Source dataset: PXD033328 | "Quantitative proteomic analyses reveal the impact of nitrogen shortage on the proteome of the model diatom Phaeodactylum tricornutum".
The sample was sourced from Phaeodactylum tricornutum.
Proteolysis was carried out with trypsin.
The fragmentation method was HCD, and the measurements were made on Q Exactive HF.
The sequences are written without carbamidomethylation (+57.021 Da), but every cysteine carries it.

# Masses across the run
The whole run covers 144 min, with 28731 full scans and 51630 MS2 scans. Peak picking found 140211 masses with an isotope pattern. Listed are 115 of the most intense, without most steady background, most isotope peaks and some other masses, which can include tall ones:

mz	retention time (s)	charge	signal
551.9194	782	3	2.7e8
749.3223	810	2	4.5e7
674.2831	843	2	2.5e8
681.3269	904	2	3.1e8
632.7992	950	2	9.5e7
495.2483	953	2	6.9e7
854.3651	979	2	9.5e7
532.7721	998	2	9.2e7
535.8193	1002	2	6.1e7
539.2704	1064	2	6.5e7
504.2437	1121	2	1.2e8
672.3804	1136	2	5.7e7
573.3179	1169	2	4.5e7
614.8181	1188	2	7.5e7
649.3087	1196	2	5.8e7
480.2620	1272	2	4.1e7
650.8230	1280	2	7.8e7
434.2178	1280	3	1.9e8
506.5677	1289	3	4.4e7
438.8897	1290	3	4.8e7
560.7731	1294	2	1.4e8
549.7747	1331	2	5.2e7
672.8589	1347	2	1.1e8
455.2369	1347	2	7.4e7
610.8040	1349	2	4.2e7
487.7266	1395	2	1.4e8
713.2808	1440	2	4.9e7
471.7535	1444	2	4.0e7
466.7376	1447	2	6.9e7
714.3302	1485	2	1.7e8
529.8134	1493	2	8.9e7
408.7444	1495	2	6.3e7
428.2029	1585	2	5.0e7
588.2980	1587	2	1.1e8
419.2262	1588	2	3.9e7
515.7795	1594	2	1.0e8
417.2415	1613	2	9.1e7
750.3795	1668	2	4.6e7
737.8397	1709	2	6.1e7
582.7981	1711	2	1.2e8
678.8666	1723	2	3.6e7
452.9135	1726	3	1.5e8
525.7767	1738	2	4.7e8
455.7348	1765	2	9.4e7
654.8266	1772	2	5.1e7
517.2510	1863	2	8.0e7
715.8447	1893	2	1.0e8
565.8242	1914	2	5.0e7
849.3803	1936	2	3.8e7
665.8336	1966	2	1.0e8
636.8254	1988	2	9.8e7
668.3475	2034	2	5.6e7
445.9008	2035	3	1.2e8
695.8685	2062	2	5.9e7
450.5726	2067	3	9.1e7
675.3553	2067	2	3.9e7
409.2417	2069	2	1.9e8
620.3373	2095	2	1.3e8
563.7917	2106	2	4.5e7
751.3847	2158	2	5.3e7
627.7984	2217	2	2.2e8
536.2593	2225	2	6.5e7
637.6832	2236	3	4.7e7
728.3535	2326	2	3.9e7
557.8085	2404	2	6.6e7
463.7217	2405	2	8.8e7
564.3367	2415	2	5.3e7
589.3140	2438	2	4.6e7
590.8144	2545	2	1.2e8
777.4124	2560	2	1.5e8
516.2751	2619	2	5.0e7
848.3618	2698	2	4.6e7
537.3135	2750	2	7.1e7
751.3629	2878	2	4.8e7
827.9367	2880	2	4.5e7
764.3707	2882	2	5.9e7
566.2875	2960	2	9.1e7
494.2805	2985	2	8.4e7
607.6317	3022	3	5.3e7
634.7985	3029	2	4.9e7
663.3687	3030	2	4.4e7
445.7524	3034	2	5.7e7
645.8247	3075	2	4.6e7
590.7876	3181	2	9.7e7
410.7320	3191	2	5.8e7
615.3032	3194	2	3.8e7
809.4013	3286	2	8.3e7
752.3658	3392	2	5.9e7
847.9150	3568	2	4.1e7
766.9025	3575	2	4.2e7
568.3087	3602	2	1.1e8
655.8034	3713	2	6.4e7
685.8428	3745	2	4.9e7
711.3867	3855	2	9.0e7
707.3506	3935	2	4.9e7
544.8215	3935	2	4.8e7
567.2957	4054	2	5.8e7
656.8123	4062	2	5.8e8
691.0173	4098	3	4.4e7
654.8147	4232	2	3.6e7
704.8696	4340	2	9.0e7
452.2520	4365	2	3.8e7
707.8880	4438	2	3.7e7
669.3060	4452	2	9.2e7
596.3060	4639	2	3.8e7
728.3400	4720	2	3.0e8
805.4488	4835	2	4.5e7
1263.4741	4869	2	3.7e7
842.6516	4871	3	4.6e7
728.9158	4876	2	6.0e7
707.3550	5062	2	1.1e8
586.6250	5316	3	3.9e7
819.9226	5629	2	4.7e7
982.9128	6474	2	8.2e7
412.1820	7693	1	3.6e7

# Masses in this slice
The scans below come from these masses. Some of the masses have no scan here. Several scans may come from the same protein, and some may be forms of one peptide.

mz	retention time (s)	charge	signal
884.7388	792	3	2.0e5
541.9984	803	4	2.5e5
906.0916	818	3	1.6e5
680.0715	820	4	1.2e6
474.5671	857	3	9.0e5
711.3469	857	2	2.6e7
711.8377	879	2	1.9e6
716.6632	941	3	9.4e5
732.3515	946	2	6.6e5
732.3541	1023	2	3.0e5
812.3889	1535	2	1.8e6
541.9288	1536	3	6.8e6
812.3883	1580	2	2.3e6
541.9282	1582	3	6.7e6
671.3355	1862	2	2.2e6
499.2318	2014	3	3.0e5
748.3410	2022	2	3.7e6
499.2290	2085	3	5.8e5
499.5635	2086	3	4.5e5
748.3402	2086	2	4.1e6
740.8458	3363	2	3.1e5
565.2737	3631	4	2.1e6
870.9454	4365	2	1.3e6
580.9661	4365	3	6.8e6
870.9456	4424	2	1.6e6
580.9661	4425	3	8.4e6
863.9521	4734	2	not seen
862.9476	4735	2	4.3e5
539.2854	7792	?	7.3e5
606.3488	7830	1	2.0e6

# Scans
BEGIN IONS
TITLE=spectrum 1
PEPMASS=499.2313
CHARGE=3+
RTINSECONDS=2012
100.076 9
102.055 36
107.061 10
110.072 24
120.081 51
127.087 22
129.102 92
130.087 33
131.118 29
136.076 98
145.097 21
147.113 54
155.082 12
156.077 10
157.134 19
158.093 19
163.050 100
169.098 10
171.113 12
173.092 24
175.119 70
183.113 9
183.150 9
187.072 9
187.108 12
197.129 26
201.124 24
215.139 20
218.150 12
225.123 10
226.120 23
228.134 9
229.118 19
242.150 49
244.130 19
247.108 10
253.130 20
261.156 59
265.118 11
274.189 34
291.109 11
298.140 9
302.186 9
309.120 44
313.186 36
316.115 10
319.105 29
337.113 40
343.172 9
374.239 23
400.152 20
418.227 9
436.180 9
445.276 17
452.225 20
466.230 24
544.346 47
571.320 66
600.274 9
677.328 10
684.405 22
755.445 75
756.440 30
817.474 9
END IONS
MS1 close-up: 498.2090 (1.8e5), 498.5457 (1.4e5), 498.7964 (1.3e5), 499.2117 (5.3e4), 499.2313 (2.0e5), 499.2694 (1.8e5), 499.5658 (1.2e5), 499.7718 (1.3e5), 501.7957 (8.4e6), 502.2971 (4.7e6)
Candidate: ATDAELM[+15.9949]ACVEAAK - highly likely
Fragment ions:
| m/z | ion |
|---|---|
| 102.055 | E immonium |
| 129.102 | y1-H2O |
| 130.087 | y1-NH3 |
| 145.097 | y3++ |
| 147.113 | y1 |
| 155.082 | b2-H2O |
| 173.092 | b2 |
| 201.124 | y2-NH3 |
| 218.150 | y2 |
| 418.227 | y4 |
| 677.328 | y6 |

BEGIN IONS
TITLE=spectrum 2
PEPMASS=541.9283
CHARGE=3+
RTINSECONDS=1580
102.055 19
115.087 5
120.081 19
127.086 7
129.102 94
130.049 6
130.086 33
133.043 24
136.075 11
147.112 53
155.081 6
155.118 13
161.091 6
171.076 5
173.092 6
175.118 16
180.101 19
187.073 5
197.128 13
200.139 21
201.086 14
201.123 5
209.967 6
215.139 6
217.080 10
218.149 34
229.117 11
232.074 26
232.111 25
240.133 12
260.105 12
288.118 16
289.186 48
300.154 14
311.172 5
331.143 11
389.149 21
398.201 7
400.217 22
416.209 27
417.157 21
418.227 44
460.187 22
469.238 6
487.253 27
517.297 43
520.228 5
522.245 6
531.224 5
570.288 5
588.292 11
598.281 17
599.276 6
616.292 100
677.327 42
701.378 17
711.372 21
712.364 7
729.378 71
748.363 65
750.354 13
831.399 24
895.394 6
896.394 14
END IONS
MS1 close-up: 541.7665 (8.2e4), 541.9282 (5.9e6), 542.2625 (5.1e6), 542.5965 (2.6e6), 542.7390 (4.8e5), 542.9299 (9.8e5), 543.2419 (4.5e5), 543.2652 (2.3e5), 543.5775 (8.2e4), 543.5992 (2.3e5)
Relative to scan 1, the neutral mass is about 128.09 Da heavier. Shared peaks include scan 1's y1, y2, y4 and y6.
Candidate: KATDAELM[+15.9949]ACVEAAK - almost certain
Fragment ions:
| m/z | ion |
|---|---|
| 102.055 | E immonium |
| 129.102 | y1-H2O |
| 130.086 | y1-NH3 |
| 133.043 | C(cam) immonium |
| 147.112 | y1 |
| 155.081 | int(AT-H2O) |
| 173.092 | int(AT) |
| 187.073 | int(DA) |
| 200.139 | b2 |
| 201.086 | int(AE) |
| 201.123 | y2-NH3 |
| 217.080 | int(TD) |
| 218.149 | y2 |
| 229.117 | int(VE) |
| 232.074 | int(AC) |
| 232.111 | int(CV-CO) |
| 260.105 | int(CV) |
| 288.118 | int(ATD) |
| 289.186 | y3 |
| 300.154 | int(VEA) |
| 331.143 | int(ACV) |
| 389.149 | int(CVE) |
| 398.201 | b4-H2O |
| 400.217 | y4-H2O |
| 416.209 | b4 |
| 417.157 | int(TDAE) |
| 418.227 | y4 |
| 460.187 | int(ACVE) |
| 469.238 | b5-H2O |
| 487.253 | b5 |
| 517.297 | y5 |
| 598.281 | b6-H2O |
| 616.292 | b6 |
| 677.327 | y6 |
| 701.378 | a7 |
| 711.372 | b7-H2O |
| 729.378 | b7 |
| 748.363 | y7 |
| 831.399 | y8-CH4SO |
| 895.394 | y8 |

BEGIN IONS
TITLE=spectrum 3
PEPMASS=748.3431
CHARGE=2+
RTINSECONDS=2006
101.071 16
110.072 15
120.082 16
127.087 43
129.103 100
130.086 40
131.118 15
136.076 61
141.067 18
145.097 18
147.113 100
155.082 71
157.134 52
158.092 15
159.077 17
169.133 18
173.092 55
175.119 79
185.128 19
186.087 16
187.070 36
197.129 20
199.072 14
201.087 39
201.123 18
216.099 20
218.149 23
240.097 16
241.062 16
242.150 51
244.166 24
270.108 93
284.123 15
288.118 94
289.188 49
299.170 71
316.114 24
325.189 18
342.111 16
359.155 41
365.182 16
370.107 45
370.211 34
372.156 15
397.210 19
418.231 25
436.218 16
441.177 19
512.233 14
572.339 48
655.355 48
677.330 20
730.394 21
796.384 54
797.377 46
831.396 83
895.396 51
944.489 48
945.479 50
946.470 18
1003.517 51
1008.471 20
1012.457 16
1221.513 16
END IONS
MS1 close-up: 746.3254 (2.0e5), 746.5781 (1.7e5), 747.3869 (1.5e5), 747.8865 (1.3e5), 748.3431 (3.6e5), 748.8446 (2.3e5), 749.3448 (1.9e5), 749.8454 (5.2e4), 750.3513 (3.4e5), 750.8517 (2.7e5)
Same neutral mass as scan 1, at another charge and at about the same time. Shared peaks include that scan's b2, y1, y2, y4 and y6.
Candidate: ATDAELM[+15.9949]ACVEAAK - almost certain
Fragment ions:
| m/z | ion |
|---|---|
| 129.103 | y1-H2O |
| 130.086 | y1-NH3 |
| 145.097 | a2 |
| 147.113 | y1 |
| 155.082 | b2-H2O |
| 173.092 | b2 |
| 201.123 | y2-NH3 |
| 218.149 | y2 |
| 270.108 | b3-H2O |
| 288.118 | b3 |
| 289.188 | y3 |
| 316.114 | int(DAE) |
| 359.155 | b4 |
| 418.231 | y4 |
| 677.330 | y6 |
| 831.396 | y8-CH4SO |
| 895.396 | y8 |
| 944.489 | y9-CH4SO |
| 1008.471 | y9 |

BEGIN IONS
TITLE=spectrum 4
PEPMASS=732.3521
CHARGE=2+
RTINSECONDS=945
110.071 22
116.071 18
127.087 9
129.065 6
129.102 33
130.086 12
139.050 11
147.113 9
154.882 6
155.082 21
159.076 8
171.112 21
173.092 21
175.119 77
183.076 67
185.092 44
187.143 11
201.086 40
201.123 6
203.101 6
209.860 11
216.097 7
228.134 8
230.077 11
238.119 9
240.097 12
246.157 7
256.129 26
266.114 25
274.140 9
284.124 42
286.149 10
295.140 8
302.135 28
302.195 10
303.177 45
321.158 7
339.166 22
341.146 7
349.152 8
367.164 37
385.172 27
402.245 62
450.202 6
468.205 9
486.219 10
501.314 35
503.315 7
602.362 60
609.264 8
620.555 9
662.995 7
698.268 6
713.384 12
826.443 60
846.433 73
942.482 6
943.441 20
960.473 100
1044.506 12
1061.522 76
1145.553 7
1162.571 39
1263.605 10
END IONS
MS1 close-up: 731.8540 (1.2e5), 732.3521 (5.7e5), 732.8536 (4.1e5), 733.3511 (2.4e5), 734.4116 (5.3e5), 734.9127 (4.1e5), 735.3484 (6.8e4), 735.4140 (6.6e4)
Candidate: [+42.0106]-TGTTTNDETVVQR - almost certain
Fragment ions:
| m/z | ion |
|---|---|
| 116.071 | a1 |
| 159.076 | int(GT) |
| 173.092 | a2 |
| 175.119 | y1 |
| 183.076 | b2-H2O |
| 185.092 | int(TT-H2O) |
| 201.086 | b2 |
| 201.123 | int(TV) |
| 203.101 | int(TT) |
| 216.097 | int(TN) |
| 228.134 | int(VQ) |
| 230.077 | int(ND) |
| 274.140 | a3 |
| 284.124 | b3-H2O |
| 286.149 | y2-NH3 |
| 302.135 | b3 |
| 303.177 | y2 |
| 385.172 | b4-H2O |
| 402.245 | y3 |
| 486.219 | b5-H2O |
| 501.314 | y4 |
| 602.362 | y5 |
| 846.433 | y7 |
| 943.441 | y8-NH3 |
| 960.473 | y8 |
| 1044.506 | y9-NH3 |
| 1061.522 | y9 |
| 1145.553 | y10-NH3 |
| 1162.571 | y10 |
| 1263.605 | y11 |

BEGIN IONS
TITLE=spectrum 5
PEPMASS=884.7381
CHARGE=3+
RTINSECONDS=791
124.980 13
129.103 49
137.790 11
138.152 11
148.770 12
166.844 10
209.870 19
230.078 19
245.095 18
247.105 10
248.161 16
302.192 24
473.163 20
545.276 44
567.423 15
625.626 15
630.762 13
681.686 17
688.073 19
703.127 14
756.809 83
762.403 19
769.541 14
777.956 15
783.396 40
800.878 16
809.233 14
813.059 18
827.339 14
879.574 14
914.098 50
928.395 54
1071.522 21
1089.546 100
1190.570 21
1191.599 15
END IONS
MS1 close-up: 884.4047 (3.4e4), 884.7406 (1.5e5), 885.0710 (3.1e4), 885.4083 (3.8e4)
Candidate: NDQDKPTEPM[+15.9949]STTTPTEGAKEETK isolated at M+1 - highly likely
Fragment ions:
| m/z | ion |
|---|---|
| 129.103 | y1-H2O |
| 230.078 | b2 |
| 248.161 | y2 |
| 473.163 | b4 |
| 545.276 | y10++ |
| 762.403 | y7 |
| 928.395 | b8 |
| 1089.546 | y10 |

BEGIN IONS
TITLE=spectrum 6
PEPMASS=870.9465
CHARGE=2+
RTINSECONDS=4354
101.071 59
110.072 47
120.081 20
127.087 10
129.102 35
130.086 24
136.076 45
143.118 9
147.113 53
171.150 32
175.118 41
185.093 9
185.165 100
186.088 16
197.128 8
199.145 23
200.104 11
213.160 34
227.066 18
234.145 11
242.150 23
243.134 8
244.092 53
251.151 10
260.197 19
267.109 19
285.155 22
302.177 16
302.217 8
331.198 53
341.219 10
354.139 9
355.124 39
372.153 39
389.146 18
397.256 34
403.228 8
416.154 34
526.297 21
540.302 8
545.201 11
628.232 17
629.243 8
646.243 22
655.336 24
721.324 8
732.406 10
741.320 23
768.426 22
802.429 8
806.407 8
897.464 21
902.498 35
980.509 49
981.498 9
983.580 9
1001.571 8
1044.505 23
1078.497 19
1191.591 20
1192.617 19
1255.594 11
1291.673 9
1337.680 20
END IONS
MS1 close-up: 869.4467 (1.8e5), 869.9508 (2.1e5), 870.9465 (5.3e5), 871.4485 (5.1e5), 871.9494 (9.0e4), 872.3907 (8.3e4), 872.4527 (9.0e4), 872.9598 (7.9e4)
Candidate: VIQDQIM[+15.9949]ELEEHIK - almost certain
Fragment ions:
| m/z | ion |
|---|---|
| 101.071 | Q immonium |
| 110.072 | H immonium |
| 129.102 | y1-H2O |
| 130.086 | y1-NH3 |
| 147.113 | y1 |
| 185.165 | a2 |
| 213.160 | b2 |
| 260.197 | y2 |
| 341.219 | b3 |
| 372.153 | int(QDQ) |
| 397.256 | y3 |
| 526.297 | y4 |
| 655.336 | y5 |
| 768.426 | y6 |
| 897.464 | y7 |
| 980.509 | y8-CH4SO |
| 1044.505 | y8 |
Further peaks fit a co-eluting peptide: DYHETIPTVLEIPSK (2+), giving y2 234.145, y3 331.198, b3 416.154, b4 545.201, b5 646.243, y9 983.580

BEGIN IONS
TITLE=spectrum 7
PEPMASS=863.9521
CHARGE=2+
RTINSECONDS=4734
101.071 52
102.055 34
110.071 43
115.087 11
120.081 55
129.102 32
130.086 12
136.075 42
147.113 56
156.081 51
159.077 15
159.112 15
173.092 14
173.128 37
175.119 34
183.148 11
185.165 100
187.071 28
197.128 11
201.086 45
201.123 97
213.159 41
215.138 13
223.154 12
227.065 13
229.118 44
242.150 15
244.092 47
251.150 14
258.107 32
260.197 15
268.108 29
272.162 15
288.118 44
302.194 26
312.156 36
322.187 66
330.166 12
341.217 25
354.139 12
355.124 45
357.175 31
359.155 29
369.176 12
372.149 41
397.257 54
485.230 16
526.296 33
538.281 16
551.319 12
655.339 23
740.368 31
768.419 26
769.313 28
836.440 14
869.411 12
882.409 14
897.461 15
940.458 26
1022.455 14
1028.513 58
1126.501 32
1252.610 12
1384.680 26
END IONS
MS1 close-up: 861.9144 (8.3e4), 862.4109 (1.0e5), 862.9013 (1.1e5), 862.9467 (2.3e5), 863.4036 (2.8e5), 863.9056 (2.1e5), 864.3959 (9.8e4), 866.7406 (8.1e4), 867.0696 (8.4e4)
Candidate: VIQDQIMELEEHIK isolated at M+2 - almost certain
Fragment ions:
| m/z | ion |
|---|---|
| 101.071 | Q immonium |
| 102.055 | E immonium |
| 110.071 | H immonium |
| 129.102 | y1-H2O |
| 130.086 | y1-NH3 |
| 147.113 | y1 |
| 185.165 | a2 |
| 213.159 | b2 |
| 260.197 | y2 |
| 341.217 | b3 |
| 357.175 | int(IQD) |
| 372.149 | int(QDQ) |
| 397.257 | y3 |
| 526.296 | y4 |
| 655.339 | y5 |
| 768.419 | y6 |
| 897.461 | y7 |
| 940.458 | b8-NH3 |
| 1028.513 | y8 |
| 1252.610 | y10-NH3 |
| 1384.680 | y11 |

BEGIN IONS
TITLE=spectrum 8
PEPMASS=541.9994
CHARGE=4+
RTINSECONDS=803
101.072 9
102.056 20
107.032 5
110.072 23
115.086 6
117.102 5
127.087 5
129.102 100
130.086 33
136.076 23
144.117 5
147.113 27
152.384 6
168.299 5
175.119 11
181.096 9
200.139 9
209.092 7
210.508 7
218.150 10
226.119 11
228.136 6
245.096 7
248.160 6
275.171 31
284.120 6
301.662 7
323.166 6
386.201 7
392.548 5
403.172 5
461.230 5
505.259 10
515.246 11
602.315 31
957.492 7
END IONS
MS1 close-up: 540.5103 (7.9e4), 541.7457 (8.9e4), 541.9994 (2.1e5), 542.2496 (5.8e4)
Candidate: NDQDKPTEPM[+15.9949]STTTPTEGAK isolated at M+1 - highly likely
Fragment ions:
| m/z | ion |
|---|---|
| 101.072 | Q immonium |
| 102.056 | E immonium |
| 129.102 | y1-H2O |
| 130.086 | y1-NH3 |
| 147.113 | y1 |
| 200.139 | y2-H2O |
| 218.150 | y2 |
| 275.171 | y3 |
| 301.662 | y6++ |
| 386.201 | y4-H2O |
| 505.259 | y5 |
| 602.315 | y6 |

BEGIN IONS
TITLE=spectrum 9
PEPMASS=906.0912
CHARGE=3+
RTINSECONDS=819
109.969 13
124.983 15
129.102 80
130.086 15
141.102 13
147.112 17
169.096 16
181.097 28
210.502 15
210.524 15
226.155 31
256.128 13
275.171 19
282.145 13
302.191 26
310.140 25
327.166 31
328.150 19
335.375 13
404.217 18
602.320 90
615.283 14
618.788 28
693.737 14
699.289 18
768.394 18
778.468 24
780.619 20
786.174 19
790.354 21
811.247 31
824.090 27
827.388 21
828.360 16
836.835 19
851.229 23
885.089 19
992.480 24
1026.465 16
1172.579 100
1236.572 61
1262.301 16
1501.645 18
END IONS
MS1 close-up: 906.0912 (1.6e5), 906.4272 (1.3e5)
Candidate: APGTPKN[+0.9840]DQDKPTEPM[+15.9949]STTTPTEGAK - more likely than not; alternatively APGTPKNDQ[+0.9840]DKPTEPM[+15.9949]STTTPTEGAK - less likely; alternatively APGTPKNDQDKPTEPM[+15.9949]STTTPTEGAK isolated at M+1 - less likely
The extra dalton could be deamidation or an isotope peak.
Fragment ions (top candidate):
| m/z | ion |
|---|---|
| 129.102 | y1-H2O |
| 130.086 | y1-NH3 |
| 141.102 | a2 |
| 147.112 | y1 |
| 169.096 | b2 |
| 256.128 | int(PGT) |
| 275.171 | y3 |
| 310.140 | int(PTE-H2O) |
| 327.166 | b4 |
| 328.150 | int(PTE) |
| 404.217 | y4 |
| 602.320 | y6 |
| 618.788 | y12++ |
| 699.289 | int(PKN[+0.9840]DQD) |
| 992.480 | y10 |
| 1172.579 | y12-CH4SO |
| 1236.572 | y12 |

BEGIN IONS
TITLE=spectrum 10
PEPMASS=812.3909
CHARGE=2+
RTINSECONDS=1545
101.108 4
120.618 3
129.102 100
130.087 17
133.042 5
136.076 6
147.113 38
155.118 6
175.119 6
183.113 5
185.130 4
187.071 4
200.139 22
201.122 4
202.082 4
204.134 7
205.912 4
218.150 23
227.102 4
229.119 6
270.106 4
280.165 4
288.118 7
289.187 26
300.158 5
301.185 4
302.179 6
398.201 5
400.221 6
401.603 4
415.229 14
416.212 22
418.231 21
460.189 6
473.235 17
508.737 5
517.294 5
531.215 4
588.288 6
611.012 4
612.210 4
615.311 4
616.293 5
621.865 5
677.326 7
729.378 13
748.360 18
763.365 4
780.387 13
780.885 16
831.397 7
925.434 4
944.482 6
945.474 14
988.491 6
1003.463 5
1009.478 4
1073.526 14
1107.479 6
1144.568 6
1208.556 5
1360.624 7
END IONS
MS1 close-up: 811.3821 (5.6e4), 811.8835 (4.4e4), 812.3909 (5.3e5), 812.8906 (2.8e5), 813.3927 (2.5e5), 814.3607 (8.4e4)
Same neutral mass as scan 2, in a different charge state. Shared peaks include that scan's b7, y1, y2, y3, y4, y5, y6 and y7.
Candidate: KATDAELM[+15.9949]ACVEAAK - almost certain
Fragment ions:
| m/z | ion |
|---|---|
| 101.108 | a1 |
| 129.102 | y1-H2O |
| 130.087 | y1-NH3 |
| 133.042 | C(cam) immonium |
| 147.113 | y1 |
| 183.113 | b2-NH3 |
| 187.071 | int(DA) |
| 200.139 | b2 |
| 201.122 | y2-NH3 |
| 218.150 | y2 |
| 229.119 | int(VE) |
| 270.106 | int(ATD-H2O) |
| 288.118 | int(ATD) |
| 289.187 | y3 |
| 301.185 | b3 |
| 398.201 | b4-H2O |
| 400.221 | y4-H2O |
| 416.212 | b4 |
| 418.231 | y4 |
| 517.294 | y5 |
| 616.293 | b6 |
| 677.326 | y6 |
| 729.378 | b7 |
| 748.360 | y7 |
| 780.387 | p-CH4SO++ |
| 780.885 | p-CH4SO++ isotope |
| 831.397 | y8-CH4SO |
| 944.482 | y9-CH4SO |
| 1073.526 | y10-CH4SO |
| 1107.479 | b10 |
| 1144.568 | y11-CH4SO |
| 1208.556 | y11 |

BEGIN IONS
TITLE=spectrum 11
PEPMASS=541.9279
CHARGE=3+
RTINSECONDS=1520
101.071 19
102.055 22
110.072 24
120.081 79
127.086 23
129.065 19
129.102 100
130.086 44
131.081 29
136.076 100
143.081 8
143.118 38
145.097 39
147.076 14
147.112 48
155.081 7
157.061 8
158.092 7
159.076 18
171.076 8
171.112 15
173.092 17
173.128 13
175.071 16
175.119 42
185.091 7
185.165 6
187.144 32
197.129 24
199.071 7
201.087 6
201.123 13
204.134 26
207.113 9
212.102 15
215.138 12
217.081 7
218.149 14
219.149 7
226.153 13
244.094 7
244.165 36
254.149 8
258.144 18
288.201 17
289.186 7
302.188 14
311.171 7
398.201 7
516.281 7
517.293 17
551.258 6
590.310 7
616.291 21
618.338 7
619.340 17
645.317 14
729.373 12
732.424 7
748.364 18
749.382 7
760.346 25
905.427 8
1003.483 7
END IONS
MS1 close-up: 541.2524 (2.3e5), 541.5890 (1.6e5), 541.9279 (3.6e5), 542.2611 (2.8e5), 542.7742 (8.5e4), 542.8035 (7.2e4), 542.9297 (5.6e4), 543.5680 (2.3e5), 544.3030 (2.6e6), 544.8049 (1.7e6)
The same precursor as scan 2. The peaks in common include that scan's b6, b7, y1, y2, y3, y5 and y7.
Candidate: KATDAELM[+15.9949]ACVEAAK - almost certain
Fragment ions:
| m/z | ion |
|---|---|
| 102.055 | E immonium |
| 129.102 | y1-H2O |
| 130.086 | y1-NH3 |
| 145.097 | y3++ |
| 147.112 | y1 |
| 201.123 | y2-NH3 |
| 218.149 | y2 |
| 289.186 | y3 |
| 398.201 | b4-H2O |
| 517.293 | y5 |
| 616.291 | b6 |
| 729.373 | b7 |
| 748.364 | y7 |

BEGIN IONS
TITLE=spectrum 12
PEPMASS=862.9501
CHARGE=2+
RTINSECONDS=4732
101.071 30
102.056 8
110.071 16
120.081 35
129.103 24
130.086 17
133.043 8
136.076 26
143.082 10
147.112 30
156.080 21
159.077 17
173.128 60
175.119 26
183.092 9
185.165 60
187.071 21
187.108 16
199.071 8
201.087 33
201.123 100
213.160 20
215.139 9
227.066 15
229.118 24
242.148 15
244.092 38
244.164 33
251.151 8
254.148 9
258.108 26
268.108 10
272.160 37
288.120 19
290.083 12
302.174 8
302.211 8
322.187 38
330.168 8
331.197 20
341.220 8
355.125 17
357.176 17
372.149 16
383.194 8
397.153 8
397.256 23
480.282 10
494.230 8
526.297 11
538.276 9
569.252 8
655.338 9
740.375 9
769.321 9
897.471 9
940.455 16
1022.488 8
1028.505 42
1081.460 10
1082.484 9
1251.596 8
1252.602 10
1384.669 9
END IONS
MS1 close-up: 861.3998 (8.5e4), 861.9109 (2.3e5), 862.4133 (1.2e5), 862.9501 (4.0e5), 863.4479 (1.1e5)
Relative to scan 6, this peptide measures about 15.99 Da lighter. The peaks in common include that scan's b2, b3, y1, y3, y4, y5 and y7. Moved by the same mass: that scan's y8 to 1028.505.
Candidate: VIQDQIMELEEHIK - almost certain
Fragment ions:
| m/z | ion |
|---|---|
| 101.071 | Q immonium |
| 102.056 | E immonium |
| 110.071 | H immonium |
| 129.103 | y1-H2O |
| 130.086 | y1-NH3 |
| 147.112 | y1 |
| 185.165 | a2 |
| 213.160 | b2 |
| 341.220 | b3 |
| 357.176 | int(IQD) |
| 372.149 | int(QDQ) |
| 397.256 | y3 |
| 526.297 | y4 |
| 655.338 | y5 |
| 897.471 | y7 |
| 940.455 | b8-NH3 |
| 1028.505 | y8 |
| 1252.602 | y10-NH3 |
| 1384.669 | y11 |

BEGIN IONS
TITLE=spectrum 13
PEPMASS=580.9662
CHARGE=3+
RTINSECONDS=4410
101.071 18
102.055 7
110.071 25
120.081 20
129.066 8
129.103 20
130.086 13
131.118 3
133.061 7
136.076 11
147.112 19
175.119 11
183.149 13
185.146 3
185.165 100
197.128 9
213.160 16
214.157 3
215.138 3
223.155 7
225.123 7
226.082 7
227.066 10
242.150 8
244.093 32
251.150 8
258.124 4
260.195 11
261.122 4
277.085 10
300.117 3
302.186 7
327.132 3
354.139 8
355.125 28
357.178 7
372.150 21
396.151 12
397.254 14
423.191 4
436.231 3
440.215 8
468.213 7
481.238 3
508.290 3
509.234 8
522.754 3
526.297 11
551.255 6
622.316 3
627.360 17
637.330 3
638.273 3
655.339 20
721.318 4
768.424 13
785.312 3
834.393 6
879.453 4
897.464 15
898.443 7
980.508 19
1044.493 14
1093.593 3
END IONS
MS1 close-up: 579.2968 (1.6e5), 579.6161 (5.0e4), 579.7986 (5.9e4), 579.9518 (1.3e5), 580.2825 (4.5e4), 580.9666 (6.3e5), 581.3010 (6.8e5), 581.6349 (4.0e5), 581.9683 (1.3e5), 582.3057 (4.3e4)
Same neutral mass as scan 6, in a different charge state. The peaks in common include that scan's y1, y2, y3, y4, y5, y6, y7 and y8.
Candidate: VIQDQIM[+15.9949]ELEEHIK - almost certain
Fragment ions:
| m/z | ion |
|---|---|
| 101.071 | Q immonium |
| 102.055 | E immonium |
| 110.071 | H immonium |
| 129.103 | y1-H2O |
| 130.086 | y1-NH3 |
| 147.112 | y1 |
| 185.165 | a2 |
| 213.160 | b2 |
| 214.157 | int(IQ-CO) |
| 223.155 | int(HI-CO) |
| 242.150 | int(IQ) |
| 244.093 | int(QD) |
| 251.150 | int(HI) |
| 260.195 | y2 |
| 277.085 | int(M[+15.9949]E) |
| 357.178 | int(IQD) |
| 372.150 | int(QDQ) |
| 396.151 | int(EEH) |
| 397.254 | y3 |
| 508.290 | y4-H2O |
| 509.234 | int(LEEH) |
| 522.754 | y8++ |
| 526.297 | y4 |
| 637.330 | y5-H2O |
| 655.339 | y5 |
| 768.424 | y6 |
| 879.453 | y7-H2O |
| 897.464 | y7 |
| 980.508 | y8-CH4SO |
| 1044.493 | y8 |

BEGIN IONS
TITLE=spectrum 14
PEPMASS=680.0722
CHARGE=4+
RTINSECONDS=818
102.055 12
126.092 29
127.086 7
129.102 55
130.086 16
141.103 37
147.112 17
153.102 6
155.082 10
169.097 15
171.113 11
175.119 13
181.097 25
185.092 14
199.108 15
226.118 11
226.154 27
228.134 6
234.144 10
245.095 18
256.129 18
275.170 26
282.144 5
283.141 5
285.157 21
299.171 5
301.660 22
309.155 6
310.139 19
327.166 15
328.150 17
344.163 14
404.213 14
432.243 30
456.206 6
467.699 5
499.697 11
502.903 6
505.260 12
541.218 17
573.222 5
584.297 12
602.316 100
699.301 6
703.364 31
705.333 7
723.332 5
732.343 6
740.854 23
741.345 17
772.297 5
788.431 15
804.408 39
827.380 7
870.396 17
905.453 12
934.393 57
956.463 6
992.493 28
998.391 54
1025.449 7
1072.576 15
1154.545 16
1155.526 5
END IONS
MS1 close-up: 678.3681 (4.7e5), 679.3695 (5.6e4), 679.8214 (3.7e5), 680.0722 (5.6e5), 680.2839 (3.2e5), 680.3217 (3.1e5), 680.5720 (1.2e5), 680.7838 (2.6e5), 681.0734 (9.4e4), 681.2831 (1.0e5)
Candidate: APGTPKN[+0.9840]DQDKPTEPM[+15.9949]STTTPTEGAK isolated at M+1 - more likely than not; alternatively APGTPKNDQ[+0.9840]DKPTEPM[+15.9949]STTTPTEGAK isolated at M+1 - less likely
Fragment ions (top candidate):
| m/z | ion |
|---|---|
| 102.055 | E immonium |
| 127.086 | int(PG-CO) |
| 129.102 | y1-H2O |
| 130.086 | y1-NH3 |
| 141.103 | a2 |
| 147.112 | y1 |
| 155.082 | int(PG) |
| 169.097 | b2 |
| 171.113 | int(TP-CO) |
| 181.097 | int(TP-H2O) |
| 199.108 | int(TP) |
| 226.118 | b3 |
| 226.154 | int(PK) |
| 245.095 | int(PM[+15.9949]) |
| 256.129 | int(PGT) |
| 275.170 | y3 |
| 299.171 | a4 |
| 301.660 | y6++ |
| 309.155 | b4-H2O |
| 310.139 | int(PTE-H2O) |
| 327.166 | b4 |
| 328.150 | int(PTE) |
| 404.213 | y4 |
| 456.206 | int(PKN[+0.9840]D) |
| 505.260 | y5 |
| 584.297 | y6-H2O |
| 602.316 | y6 |
| 703.364 | y7 |
| 732.343 | b14-NH3++ |
| 740.854 | b14++ |
| 804.408 | y8 |
| 905.453 | y9 |
| 992.493 | y10 |
| 1025.449 | b10 |

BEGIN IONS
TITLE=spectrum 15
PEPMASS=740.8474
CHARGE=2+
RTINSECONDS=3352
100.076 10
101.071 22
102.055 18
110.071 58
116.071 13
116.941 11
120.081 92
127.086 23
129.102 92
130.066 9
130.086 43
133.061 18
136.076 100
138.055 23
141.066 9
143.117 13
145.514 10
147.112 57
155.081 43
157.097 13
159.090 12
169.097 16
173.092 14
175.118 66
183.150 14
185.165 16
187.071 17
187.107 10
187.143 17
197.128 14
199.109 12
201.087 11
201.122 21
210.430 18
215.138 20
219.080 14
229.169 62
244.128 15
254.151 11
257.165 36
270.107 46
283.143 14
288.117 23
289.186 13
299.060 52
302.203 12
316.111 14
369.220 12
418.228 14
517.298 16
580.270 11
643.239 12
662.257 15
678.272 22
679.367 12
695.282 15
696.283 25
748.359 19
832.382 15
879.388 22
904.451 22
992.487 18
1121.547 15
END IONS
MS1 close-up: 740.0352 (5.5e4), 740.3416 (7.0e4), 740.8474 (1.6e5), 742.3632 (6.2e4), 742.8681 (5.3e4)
Candidate: ATDAELMACVEAAK isolated at M+1 - almost certain
Fragment ions:
| m/z | ion |
|---|---|
| 102.055 | E immonium |
| 129.102 | y1-H2O |
| 130.086 | y1-NH3 |
| 147.112 | y1 |
| 155.081 | b2-H2O |
| 173.092 | b2 |
| 201.122 | y2-NH3 |
| 270.107 | b3-H2O |
| 288.117 | b3 |
| 289.186 | y3 |
| 316.111 | int(DAE) |
| 418.228 | y4 |
| 517.298 | y5 |
| 748.359 | y7 |
| 992.487 | y9 |
| 1121.547 | y10 |

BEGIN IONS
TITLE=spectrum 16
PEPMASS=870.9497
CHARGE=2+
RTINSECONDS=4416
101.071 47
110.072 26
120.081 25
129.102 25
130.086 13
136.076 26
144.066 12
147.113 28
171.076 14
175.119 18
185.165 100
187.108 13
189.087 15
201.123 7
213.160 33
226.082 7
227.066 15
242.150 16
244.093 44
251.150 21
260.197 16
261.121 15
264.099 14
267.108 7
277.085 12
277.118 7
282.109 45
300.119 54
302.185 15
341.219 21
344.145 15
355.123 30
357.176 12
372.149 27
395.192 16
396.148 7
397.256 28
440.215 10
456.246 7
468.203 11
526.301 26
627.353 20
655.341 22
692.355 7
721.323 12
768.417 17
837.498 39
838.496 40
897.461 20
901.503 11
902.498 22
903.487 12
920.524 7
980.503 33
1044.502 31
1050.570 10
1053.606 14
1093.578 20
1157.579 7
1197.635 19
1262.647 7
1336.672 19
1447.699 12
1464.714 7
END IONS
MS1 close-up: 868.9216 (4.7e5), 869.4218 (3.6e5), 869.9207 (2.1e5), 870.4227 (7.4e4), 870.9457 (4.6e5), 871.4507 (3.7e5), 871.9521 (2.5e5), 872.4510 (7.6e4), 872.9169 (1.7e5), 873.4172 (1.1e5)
The same precursor as scan 6. The peaks in common include that scan's y1, y2, y3, y4, y5, y6, y7 and y8.
Candidate: VIQDQIM[+15.9949]ELEEHIK - almost certain
Fragment ions:
| m/z | ion |
|---|---|
| 101.071 | Q immonium |
| 110.072 | H immonium |
| 129.102 | y1-H2O |
| 130.086 | y1-NH3 |
| 147.113 | y1 |
| 185.165 | a2 |
| 213.160 | b2 |
| 260.197 | y2 |
| 341.219 | b3 |
| 357.176 | int(IQD) |
| 372.149 | int(QDQ) |
| 396.148 | int(EEH) |
| 397.256 | y3 |
| 456.246 | b4 |
| 526.301 | y4 |
| 655.341 | y5 |
| 768.417 | y6 |
| 897.461 | y7 |
| 980.503 | y8-CH4SO |
| 1044.502 | y8 |
| 1157.579 | y9 |
| 1336.672 | y11-CH4SO |

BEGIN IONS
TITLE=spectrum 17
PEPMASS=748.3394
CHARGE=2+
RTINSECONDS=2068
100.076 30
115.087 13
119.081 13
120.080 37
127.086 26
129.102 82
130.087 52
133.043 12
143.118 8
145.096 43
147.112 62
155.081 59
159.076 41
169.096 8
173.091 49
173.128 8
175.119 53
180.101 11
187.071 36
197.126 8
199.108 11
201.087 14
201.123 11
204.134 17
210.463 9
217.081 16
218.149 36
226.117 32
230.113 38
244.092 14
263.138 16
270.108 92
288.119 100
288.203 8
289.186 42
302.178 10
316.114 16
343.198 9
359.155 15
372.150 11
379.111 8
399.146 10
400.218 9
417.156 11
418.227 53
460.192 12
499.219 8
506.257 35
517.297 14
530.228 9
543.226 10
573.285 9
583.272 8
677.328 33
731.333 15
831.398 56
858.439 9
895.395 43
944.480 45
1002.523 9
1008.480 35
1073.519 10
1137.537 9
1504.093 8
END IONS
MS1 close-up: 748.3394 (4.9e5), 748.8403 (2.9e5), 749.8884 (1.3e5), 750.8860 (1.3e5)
The same precursor as scan 3. Recurring here: scan 3's b4, y1, y2, y3, y4, y6, y8 and y9.
Candidate: ATDAELM[+15.9949]ACVEAAK - almost certain
Fragment ions:
| m/z | ion |
|---|---|
| 129.102 | y1-H2O |
| 130.087 | y1-NH3 |
| 133.043 | C(cam) immonium |
| 145.096 | a2 |
| 147.112 | y1 |
| 155.081 | b2-H2O |
| 159.076 | int(DA-CO) |
| 173.091 | b2 |
| 187.071 | int(DA) |
| 201.087 | int(AE) |
| 201.123 | y2-NH3 |
| 217.081 | int(TD) |
| 218.149 | y2 |
| 270.108 | b3-H2O |
| 288.119 | b3 |
| 289.186 | y3 |
| 316.114 | int(DAE) |
| 359.155 | b4 |
| 379.111 | int(M[+15.9949]AC) |
| 400.218 | y4-H2O |
| 418.227 | y4 |
| 517.297 | y5 |
| 583.272 | b6-H2O |
| 677.328 | y6 |
| 731.333 | y7-NH3 |
| 831.398 | y8-CH4SO |
| 895.395 | y8 |
| 944.480 | y9-CH4SO |
| 1008.480 | y9 |
| 1073.519 | y10-CH4SO |

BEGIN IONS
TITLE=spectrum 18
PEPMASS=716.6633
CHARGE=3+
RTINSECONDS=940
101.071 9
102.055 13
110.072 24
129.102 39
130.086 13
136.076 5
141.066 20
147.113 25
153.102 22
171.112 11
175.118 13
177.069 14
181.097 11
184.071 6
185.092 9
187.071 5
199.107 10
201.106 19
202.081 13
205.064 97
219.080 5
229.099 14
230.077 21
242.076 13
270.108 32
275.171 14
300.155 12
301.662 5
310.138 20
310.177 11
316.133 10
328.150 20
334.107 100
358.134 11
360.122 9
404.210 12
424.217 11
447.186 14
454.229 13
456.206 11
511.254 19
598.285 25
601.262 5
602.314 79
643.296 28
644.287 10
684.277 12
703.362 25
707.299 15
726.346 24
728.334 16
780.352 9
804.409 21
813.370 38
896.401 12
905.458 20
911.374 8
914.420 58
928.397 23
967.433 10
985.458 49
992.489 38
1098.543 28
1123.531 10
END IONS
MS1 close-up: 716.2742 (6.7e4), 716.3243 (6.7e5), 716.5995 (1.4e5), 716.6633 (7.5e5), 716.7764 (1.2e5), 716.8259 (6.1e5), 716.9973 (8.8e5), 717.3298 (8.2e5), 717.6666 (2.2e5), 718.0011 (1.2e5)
Candidate: NDQDKPTEPMSTTTPTEGAK - almost certain
Fragment ions:
| m/z | ion |
|---|---|
| 101.071 | Q immonium |
| 102.055 | E immonium |
| 129.102 | y1-H2O |
| 130.086 | y1-NH3 |
| 147.113 | y1 |
| 202.081 | a2 |
| 230.077 | b2 |
| 275.171 | y3 |
| 300.155 | int(TTP) |
| 301.662 | y6++ |
| 310.138 | int(PTE-H2O) |
| 316.133 | int(PMS) |
| 328.150 | int(PTE) |
| 358.134 | b3 |
| 404.210 | y4 |
| 456.206 | int(PTEGA) |
| 601.262 | b5 |
| 602.314 | y6 |
| 703.362 | y7 |
| 804.409 | y8 |
| 905.458 | y9 |
| 911.374 | b8-NH3 |
| 928.397 | b8 |
| 992.489 | y10 |
| 1123.531 | y11 |
Further peaks fit a co-eluting peptide: M[+15.9949]GELATSGASSNYK (2+), giving b2 205.064, y2 310.177, b3 334.107, y3 424.217, y4 511.254, y5 598.285, y7 726.346, y8 813.370, y9 914.420, y10 985.458, y11 1098.543

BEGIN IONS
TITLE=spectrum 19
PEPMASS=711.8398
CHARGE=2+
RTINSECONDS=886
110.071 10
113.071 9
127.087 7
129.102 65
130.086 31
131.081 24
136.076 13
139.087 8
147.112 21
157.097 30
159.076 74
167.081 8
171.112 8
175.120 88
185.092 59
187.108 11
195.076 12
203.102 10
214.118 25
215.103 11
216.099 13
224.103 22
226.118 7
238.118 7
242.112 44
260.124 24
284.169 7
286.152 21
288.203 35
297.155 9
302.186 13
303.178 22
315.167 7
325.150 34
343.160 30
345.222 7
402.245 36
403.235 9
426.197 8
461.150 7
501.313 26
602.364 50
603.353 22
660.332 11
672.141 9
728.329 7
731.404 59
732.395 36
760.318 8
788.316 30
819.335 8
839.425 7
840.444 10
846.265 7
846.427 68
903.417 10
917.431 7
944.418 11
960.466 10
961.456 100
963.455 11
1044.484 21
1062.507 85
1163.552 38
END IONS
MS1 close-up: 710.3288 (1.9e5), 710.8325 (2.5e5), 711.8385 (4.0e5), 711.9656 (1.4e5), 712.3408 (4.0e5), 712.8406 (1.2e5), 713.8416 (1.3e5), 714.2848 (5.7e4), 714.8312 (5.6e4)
Compared with scan 4, this peptide measures about 41.02 Da lighter. Shared peaks include scan 4's y1, y2, y3, y4, y5 and y7.
Candidate: TGTTTN[+0.9840]DETVVQR - almost certain
Fragment ions:
| m/z | ion |
|---|---|
| 131.081 | a2 |
| 159.076 | b2 |
| 175.120 | y1 |
| 185.092 | int(TT-H2O) |
| 203.102 | int(TT) |
| 242.112 | b3-H2O |
| 260.124 | b3 |
| 286.152 | y2-NH3 |
| 303.178 | y2 |
| 343.160 | b4-H2O |
| 402.245 | y3 |
| 461.150 | int(TN[+0.9840]DE) |
| 501.313 | y4 |
| 602.364 | y5 |
| 731.404 | y6 |
| 846.427 | y7 |
| 961.456 | y8 |
| 1062.507 | y9 |
| 1163.552 | y10 |

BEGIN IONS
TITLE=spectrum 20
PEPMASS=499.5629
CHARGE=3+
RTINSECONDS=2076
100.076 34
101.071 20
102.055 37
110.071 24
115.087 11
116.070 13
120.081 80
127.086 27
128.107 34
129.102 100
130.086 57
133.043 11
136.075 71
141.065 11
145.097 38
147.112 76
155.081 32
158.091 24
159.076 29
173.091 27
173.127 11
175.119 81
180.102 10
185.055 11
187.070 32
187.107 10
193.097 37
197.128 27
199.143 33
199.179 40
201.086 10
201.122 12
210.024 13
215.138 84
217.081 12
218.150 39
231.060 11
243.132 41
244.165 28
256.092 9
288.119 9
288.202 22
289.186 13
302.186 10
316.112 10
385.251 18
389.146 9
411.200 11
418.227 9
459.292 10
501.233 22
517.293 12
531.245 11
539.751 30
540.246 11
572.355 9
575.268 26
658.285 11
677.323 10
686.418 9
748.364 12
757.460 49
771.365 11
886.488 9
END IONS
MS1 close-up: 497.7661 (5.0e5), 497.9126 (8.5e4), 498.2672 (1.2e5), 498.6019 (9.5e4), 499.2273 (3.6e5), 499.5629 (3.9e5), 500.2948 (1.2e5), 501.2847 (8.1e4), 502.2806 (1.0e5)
Candidate: ATDAELM[+15.9949]ACVEAAK isolated at M+1 - almost certain
Fragment ions:
| m/z | ion |
|---|---|
| 102.055 | E immonium |
| 129.102 | y1-H2O |
| 130.086 | y1-NH3 |
| 133.043 | C(cam) immonium |
| 145.097 | y3++ |
| 147.112 | y1 |
| 155.081 | b2-H2O |
| 173.091 | b2 |
| 201.122 | y2-NH3 |
| 218.150 | y2 |
| 288.119 | b3 |
| 289.186 | y3 |
| 316.112 | int(DAE) |
| 389.146 | int(CVE) |
| 418.227 | y4 |
| 517.293 | y5 |
| 677.323 | y6 |
| 748.364 | y7 |

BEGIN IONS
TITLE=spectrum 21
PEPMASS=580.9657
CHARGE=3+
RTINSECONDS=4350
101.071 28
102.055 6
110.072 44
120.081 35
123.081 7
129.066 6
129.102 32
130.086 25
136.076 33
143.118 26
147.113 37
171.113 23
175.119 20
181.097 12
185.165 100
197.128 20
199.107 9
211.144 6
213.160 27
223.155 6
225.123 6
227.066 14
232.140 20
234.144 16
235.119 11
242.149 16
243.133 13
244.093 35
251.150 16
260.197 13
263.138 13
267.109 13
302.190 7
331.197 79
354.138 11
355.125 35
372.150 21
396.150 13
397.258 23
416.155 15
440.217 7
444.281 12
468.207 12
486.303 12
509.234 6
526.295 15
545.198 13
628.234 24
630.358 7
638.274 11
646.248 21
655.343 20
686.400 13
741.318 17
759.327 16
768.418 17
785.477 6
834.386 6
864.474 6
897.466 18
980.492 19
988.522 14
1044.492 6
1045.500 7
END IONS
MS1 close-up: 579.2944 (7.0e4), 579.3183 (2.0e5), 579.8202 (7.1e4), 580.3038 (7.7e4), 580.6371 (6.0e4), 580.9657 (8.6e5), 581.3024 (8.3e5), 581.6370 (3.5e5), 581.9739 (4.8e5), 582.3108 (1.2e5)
Same precursor as scan 13. The peaks in common include that scan's y1, y2, y3, y4, y5, y6, y7 and y8.
Candidate: VIQDQIM[+15.9949]ELEEHIK - almost certain
Fragment ions:
| m/z | ion |
|---|---|
| 101.071 | Q immonium |
| 102.055 | E immonium |
| 110.072 | H immonium |
| 129.102 | y1-H2O |
| 130.086 | y1-NH3 |
| 147.113 | y1 |
| 185.165 | a2 |
| 213.160 | b2 |
| 260.197 | y2 |
| 372.150 | int(QDQ) |
| 396.150 | int(EEH) |
| 397.258 | y3 |
| 509.234 | int(LEEH) |
| 526.295 | y4 |
| 655.343 | y5 |
| 768.418 | y6 |
| 897.466 | y7 |
| 1044.492 | y8 |
| 1045.500 | y8 isotope |
Further peaks fit a co-eluting peptide: DYHETIPTVLEIPSK (3+), giving y2 234.144, y3 331.197, b3 416.155, y4 444.281, b4 545.198, b5 646.248, b6 759.327, y7 785.477

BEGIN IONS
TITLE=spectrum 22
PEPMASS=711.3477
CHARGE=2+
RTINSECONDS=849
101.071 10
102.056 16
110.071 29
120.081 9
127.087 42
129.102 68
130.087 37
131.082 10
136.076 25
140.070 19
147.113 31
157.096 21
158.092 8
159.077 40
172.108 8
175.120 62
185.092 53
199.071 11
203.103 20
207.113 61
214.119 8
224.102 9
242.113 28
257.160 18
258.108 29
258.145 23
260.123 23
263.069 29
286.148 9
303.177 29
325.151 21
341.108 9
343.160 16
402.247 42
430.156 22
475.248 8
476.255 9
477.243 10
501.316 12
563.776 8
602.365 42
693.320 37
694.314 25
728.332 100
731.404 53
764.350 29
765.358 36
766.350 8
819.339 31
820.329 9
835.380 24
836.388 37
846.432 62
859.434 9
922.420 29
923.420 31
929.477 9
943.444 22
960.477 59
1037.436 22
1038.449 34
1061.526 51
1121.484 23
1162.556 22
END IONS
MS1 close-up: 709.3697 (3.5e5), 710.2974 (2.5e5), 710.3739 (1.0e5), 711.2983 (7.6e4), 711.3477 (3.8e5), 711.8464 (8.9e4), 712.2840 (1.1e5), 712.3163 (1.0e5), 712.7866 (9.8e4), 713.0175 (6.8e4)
Compared with scan 19, this peptide measures about 0.98 Da lighter. Shared peaks include scan 19's b3, y1, y2, y3, y4, y5, y6 and y7. Moved by the same mass: scan 19's y8 to 960.477, y9 to 1061.526, y10 to 1162.556.
Candidate: TGTTTNDETVVQR - almost certain
Fragment ions:
| m/z | ion |
|---|---|
| 101.071 | Q immonium |
| 102.056 | E immonium |
| 131.082 | a2 |
| 158.092 | y1-NH3 |
| 159.077 | b2 |
| 175.120 | y1 |
| 242.113 | b3-H2O |
| 260.123 | b3 |
| 286.148 | y2-NH3 |
| 303.177 | y2 |
| 343.160 | b4-H2O |
| 402.247 | y3 |
| 501.316 | y4 |
| 602.365 | y5 |
| 731.404 | y6 |
| 820.329 | b8 |
| 846.432 | y7 |
| 943.444 | y8-NH3 |
| 960.477 | y8 |
| 1061.526 | y9 |
| 1162.556 | y10 |

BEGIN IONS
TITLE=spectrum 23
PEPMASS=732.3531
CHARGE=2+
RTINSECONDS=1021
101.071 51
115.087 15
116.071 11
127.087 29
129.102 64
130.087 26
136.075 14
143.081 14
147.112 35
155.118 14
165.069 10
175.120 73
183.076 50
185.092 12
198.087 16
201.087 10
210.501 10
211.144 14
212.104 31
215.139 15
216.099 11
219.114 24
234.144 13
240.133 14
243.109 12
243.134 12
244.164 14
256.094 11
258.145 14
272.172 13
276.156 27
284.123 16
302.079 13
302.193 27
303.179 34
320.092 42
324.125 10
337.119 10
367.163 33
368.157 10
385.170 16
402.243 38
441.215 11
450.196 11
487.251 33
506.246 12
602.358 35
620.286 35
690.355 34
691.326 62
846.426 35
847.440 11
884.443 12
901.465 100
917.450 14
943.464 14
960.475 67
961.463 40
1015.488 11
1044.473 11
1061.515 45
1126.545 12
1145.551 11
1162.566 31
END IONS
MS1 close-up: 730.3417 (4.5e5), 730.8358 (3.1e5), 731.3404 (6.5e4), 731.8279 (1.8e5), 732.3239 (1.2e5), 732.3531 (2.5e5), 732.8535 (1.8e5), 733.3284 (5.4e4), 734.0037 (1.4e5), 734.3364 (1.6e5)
Same precursor as scan 4. The peaks in common include that scan's y1, y2, y3, y5, y7, y8, y9 and y10.
Candidate: [+42.0106]-TGTTTNDETVVQR - almost certain
Fragment ions:
| m/z | ion |
|---|---|
| 101.071 | Q immonium |
| 116.071 | a1 |
| 175.120 | y1 |
| 183.076 | b2-H2O |
| 201.087 | b2 |
| 284.123 | b3-H2O |
| 303.179 | y2 |
| 385.170 | b4-H2O |
| 402.243 | y3 |
| 602.358 | y5 |
| 846.426 | y7 |
| 943.464 | y8-NH3 |
| 960.475 | y8 |
| 1061.515 | y9 |
| 1145.551 | y10-NH3 |
| 1162.566 | y10 |

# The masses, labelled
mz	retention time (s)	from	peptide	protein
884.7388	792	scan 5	NDQDKPTEPM[+15.9949]STTTPTEGAKEETK isolated at M+1	Uncharacterized protein (A0A8J9X0G5)
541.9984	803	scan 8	NDQDKPTEPM[+15.9949]STTTPTEGAK isolated at M+1	Uncharacterized protein (A0A8J9X0G5)
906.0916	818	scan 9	APGTPKN[+0.9840]DQDKPTEPM[+15.9949]STTTPTEGAK (uncertain)	Uncharacterized protein (A0A8J9X0G5)
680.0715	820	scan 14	APGTPKN[+0.9840]DQDKPTEPM[+15.9949]STTTPTEGAK isolated at M+1 (uncertain)	Uncharacterized protein (A0A8J9X0G5)
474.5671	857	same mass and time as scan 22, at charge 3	TGTTTNDETVVQR	Uncharacterized protein (A0A8J9X0G5)
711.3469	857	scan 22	TGTTTNDETVVQR	Uncharacterized protein (A0A8J9X0G5)
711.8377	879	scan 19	TGTTTN[+0.9840]DETVVQR	Uncharacterized protein (A0A8J9X0G5)
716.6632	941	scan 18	NDQDKPTEPMSTTTPTEGAK	Uncharacterized protein (A0A8J9X0G5)
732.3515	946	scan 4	[+42.0106]-TGTTTNDETVVQR	Uncharacterized protein (A0A8J9X0G5)
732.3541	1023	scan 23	[+42.0106]-TGTTTNDETVVQR	Uncharacterized protein (A0A8J9X0G5)
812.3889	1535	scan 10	KATDAELM[+15.9949]ACVEAAK	Uncharacterized protein (A0A8J9X0G5)
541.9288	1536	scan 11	KATDAELM[+15.9949]ACVEAAK	Uncharacterized protein (A0A8J9X0G5)
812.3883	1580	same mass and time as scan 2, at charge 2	KATDAELM[+15.9949]ACVEAAK	Uncharacterized protein (A0A8J9X0G5)
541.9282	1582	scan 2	KATDAELM[+15.9949]ACVEAAK	Uncharacterized protein (A0A8J9X0G5)
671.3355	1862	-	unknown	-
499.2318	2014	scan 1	ATDAELM[+15.9949]ACVEAAK	Uncharacterized protein (A0A8J9X0G5)
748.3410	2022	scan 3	ATDAELM[+15.9949]ACVEAAK	Uncharacterized protein (A0A8J9X0G5)
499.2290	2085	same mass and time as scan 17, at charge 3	ATDAELM[+15.9949]ACVEAAK	Uncharacterized protein (A0A8J9X0G5)
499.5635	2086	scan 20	ATDAELM[+15.9949]ACVEAAK isolated at M+1	Uncharacterized protein (A0A8J9X0G5)
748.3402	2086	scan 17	ATDAELM[+15.9949]ACVEAAK	Uncharacterized protein (A0A8J9X0G5)
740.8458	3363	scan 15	ATDAELMACVEAAK isolated at M+1	Uncharacterized protein (A0A8J9X0G5)
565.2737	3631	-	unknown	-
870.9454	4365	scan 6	VIQDQIM[+15.9949]ELEEHIK	Uncharacterized protein (A0A8J9X0G5)
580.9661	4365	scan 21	VIQDQIM[+15.9949]ELEEHIK	Uncharacterized protein (A0A8J9X0G5)
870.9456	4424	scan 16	VIQDQIM[+15.9949]ELEEHIK	Uncharacterized protein (A0A8J9X0G5)
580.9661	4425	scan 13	VIQDQIM[+15.9949]ELEEHIK	Uncharacterized protein (A0A8J9X0G5)
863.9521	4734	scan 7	VIQDQIMELEEHIK isolated at M+2	Uncharacterized protein (A0A8J9X0G5)
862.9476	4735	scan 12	VIQDQIMELEEHIK	Uncharacterized protein (A0A8J9X0G5)
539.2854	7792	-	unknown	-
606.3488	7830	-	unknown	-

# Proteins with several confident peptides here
- Scans 1, 2, 3, 4, 5, 6, 7, 8, 9, 10, 11, 12, 13, 14, 15, 16, 17, 18, 19, 20, 21, 22 and 23: 7 peptides of Uncharacterized protein (PTTT1_LOCUS3640, A0A8J9X0G5). These scans cover residues 2-14, 64-78, 83-96 and 109-138 of its 162 residues.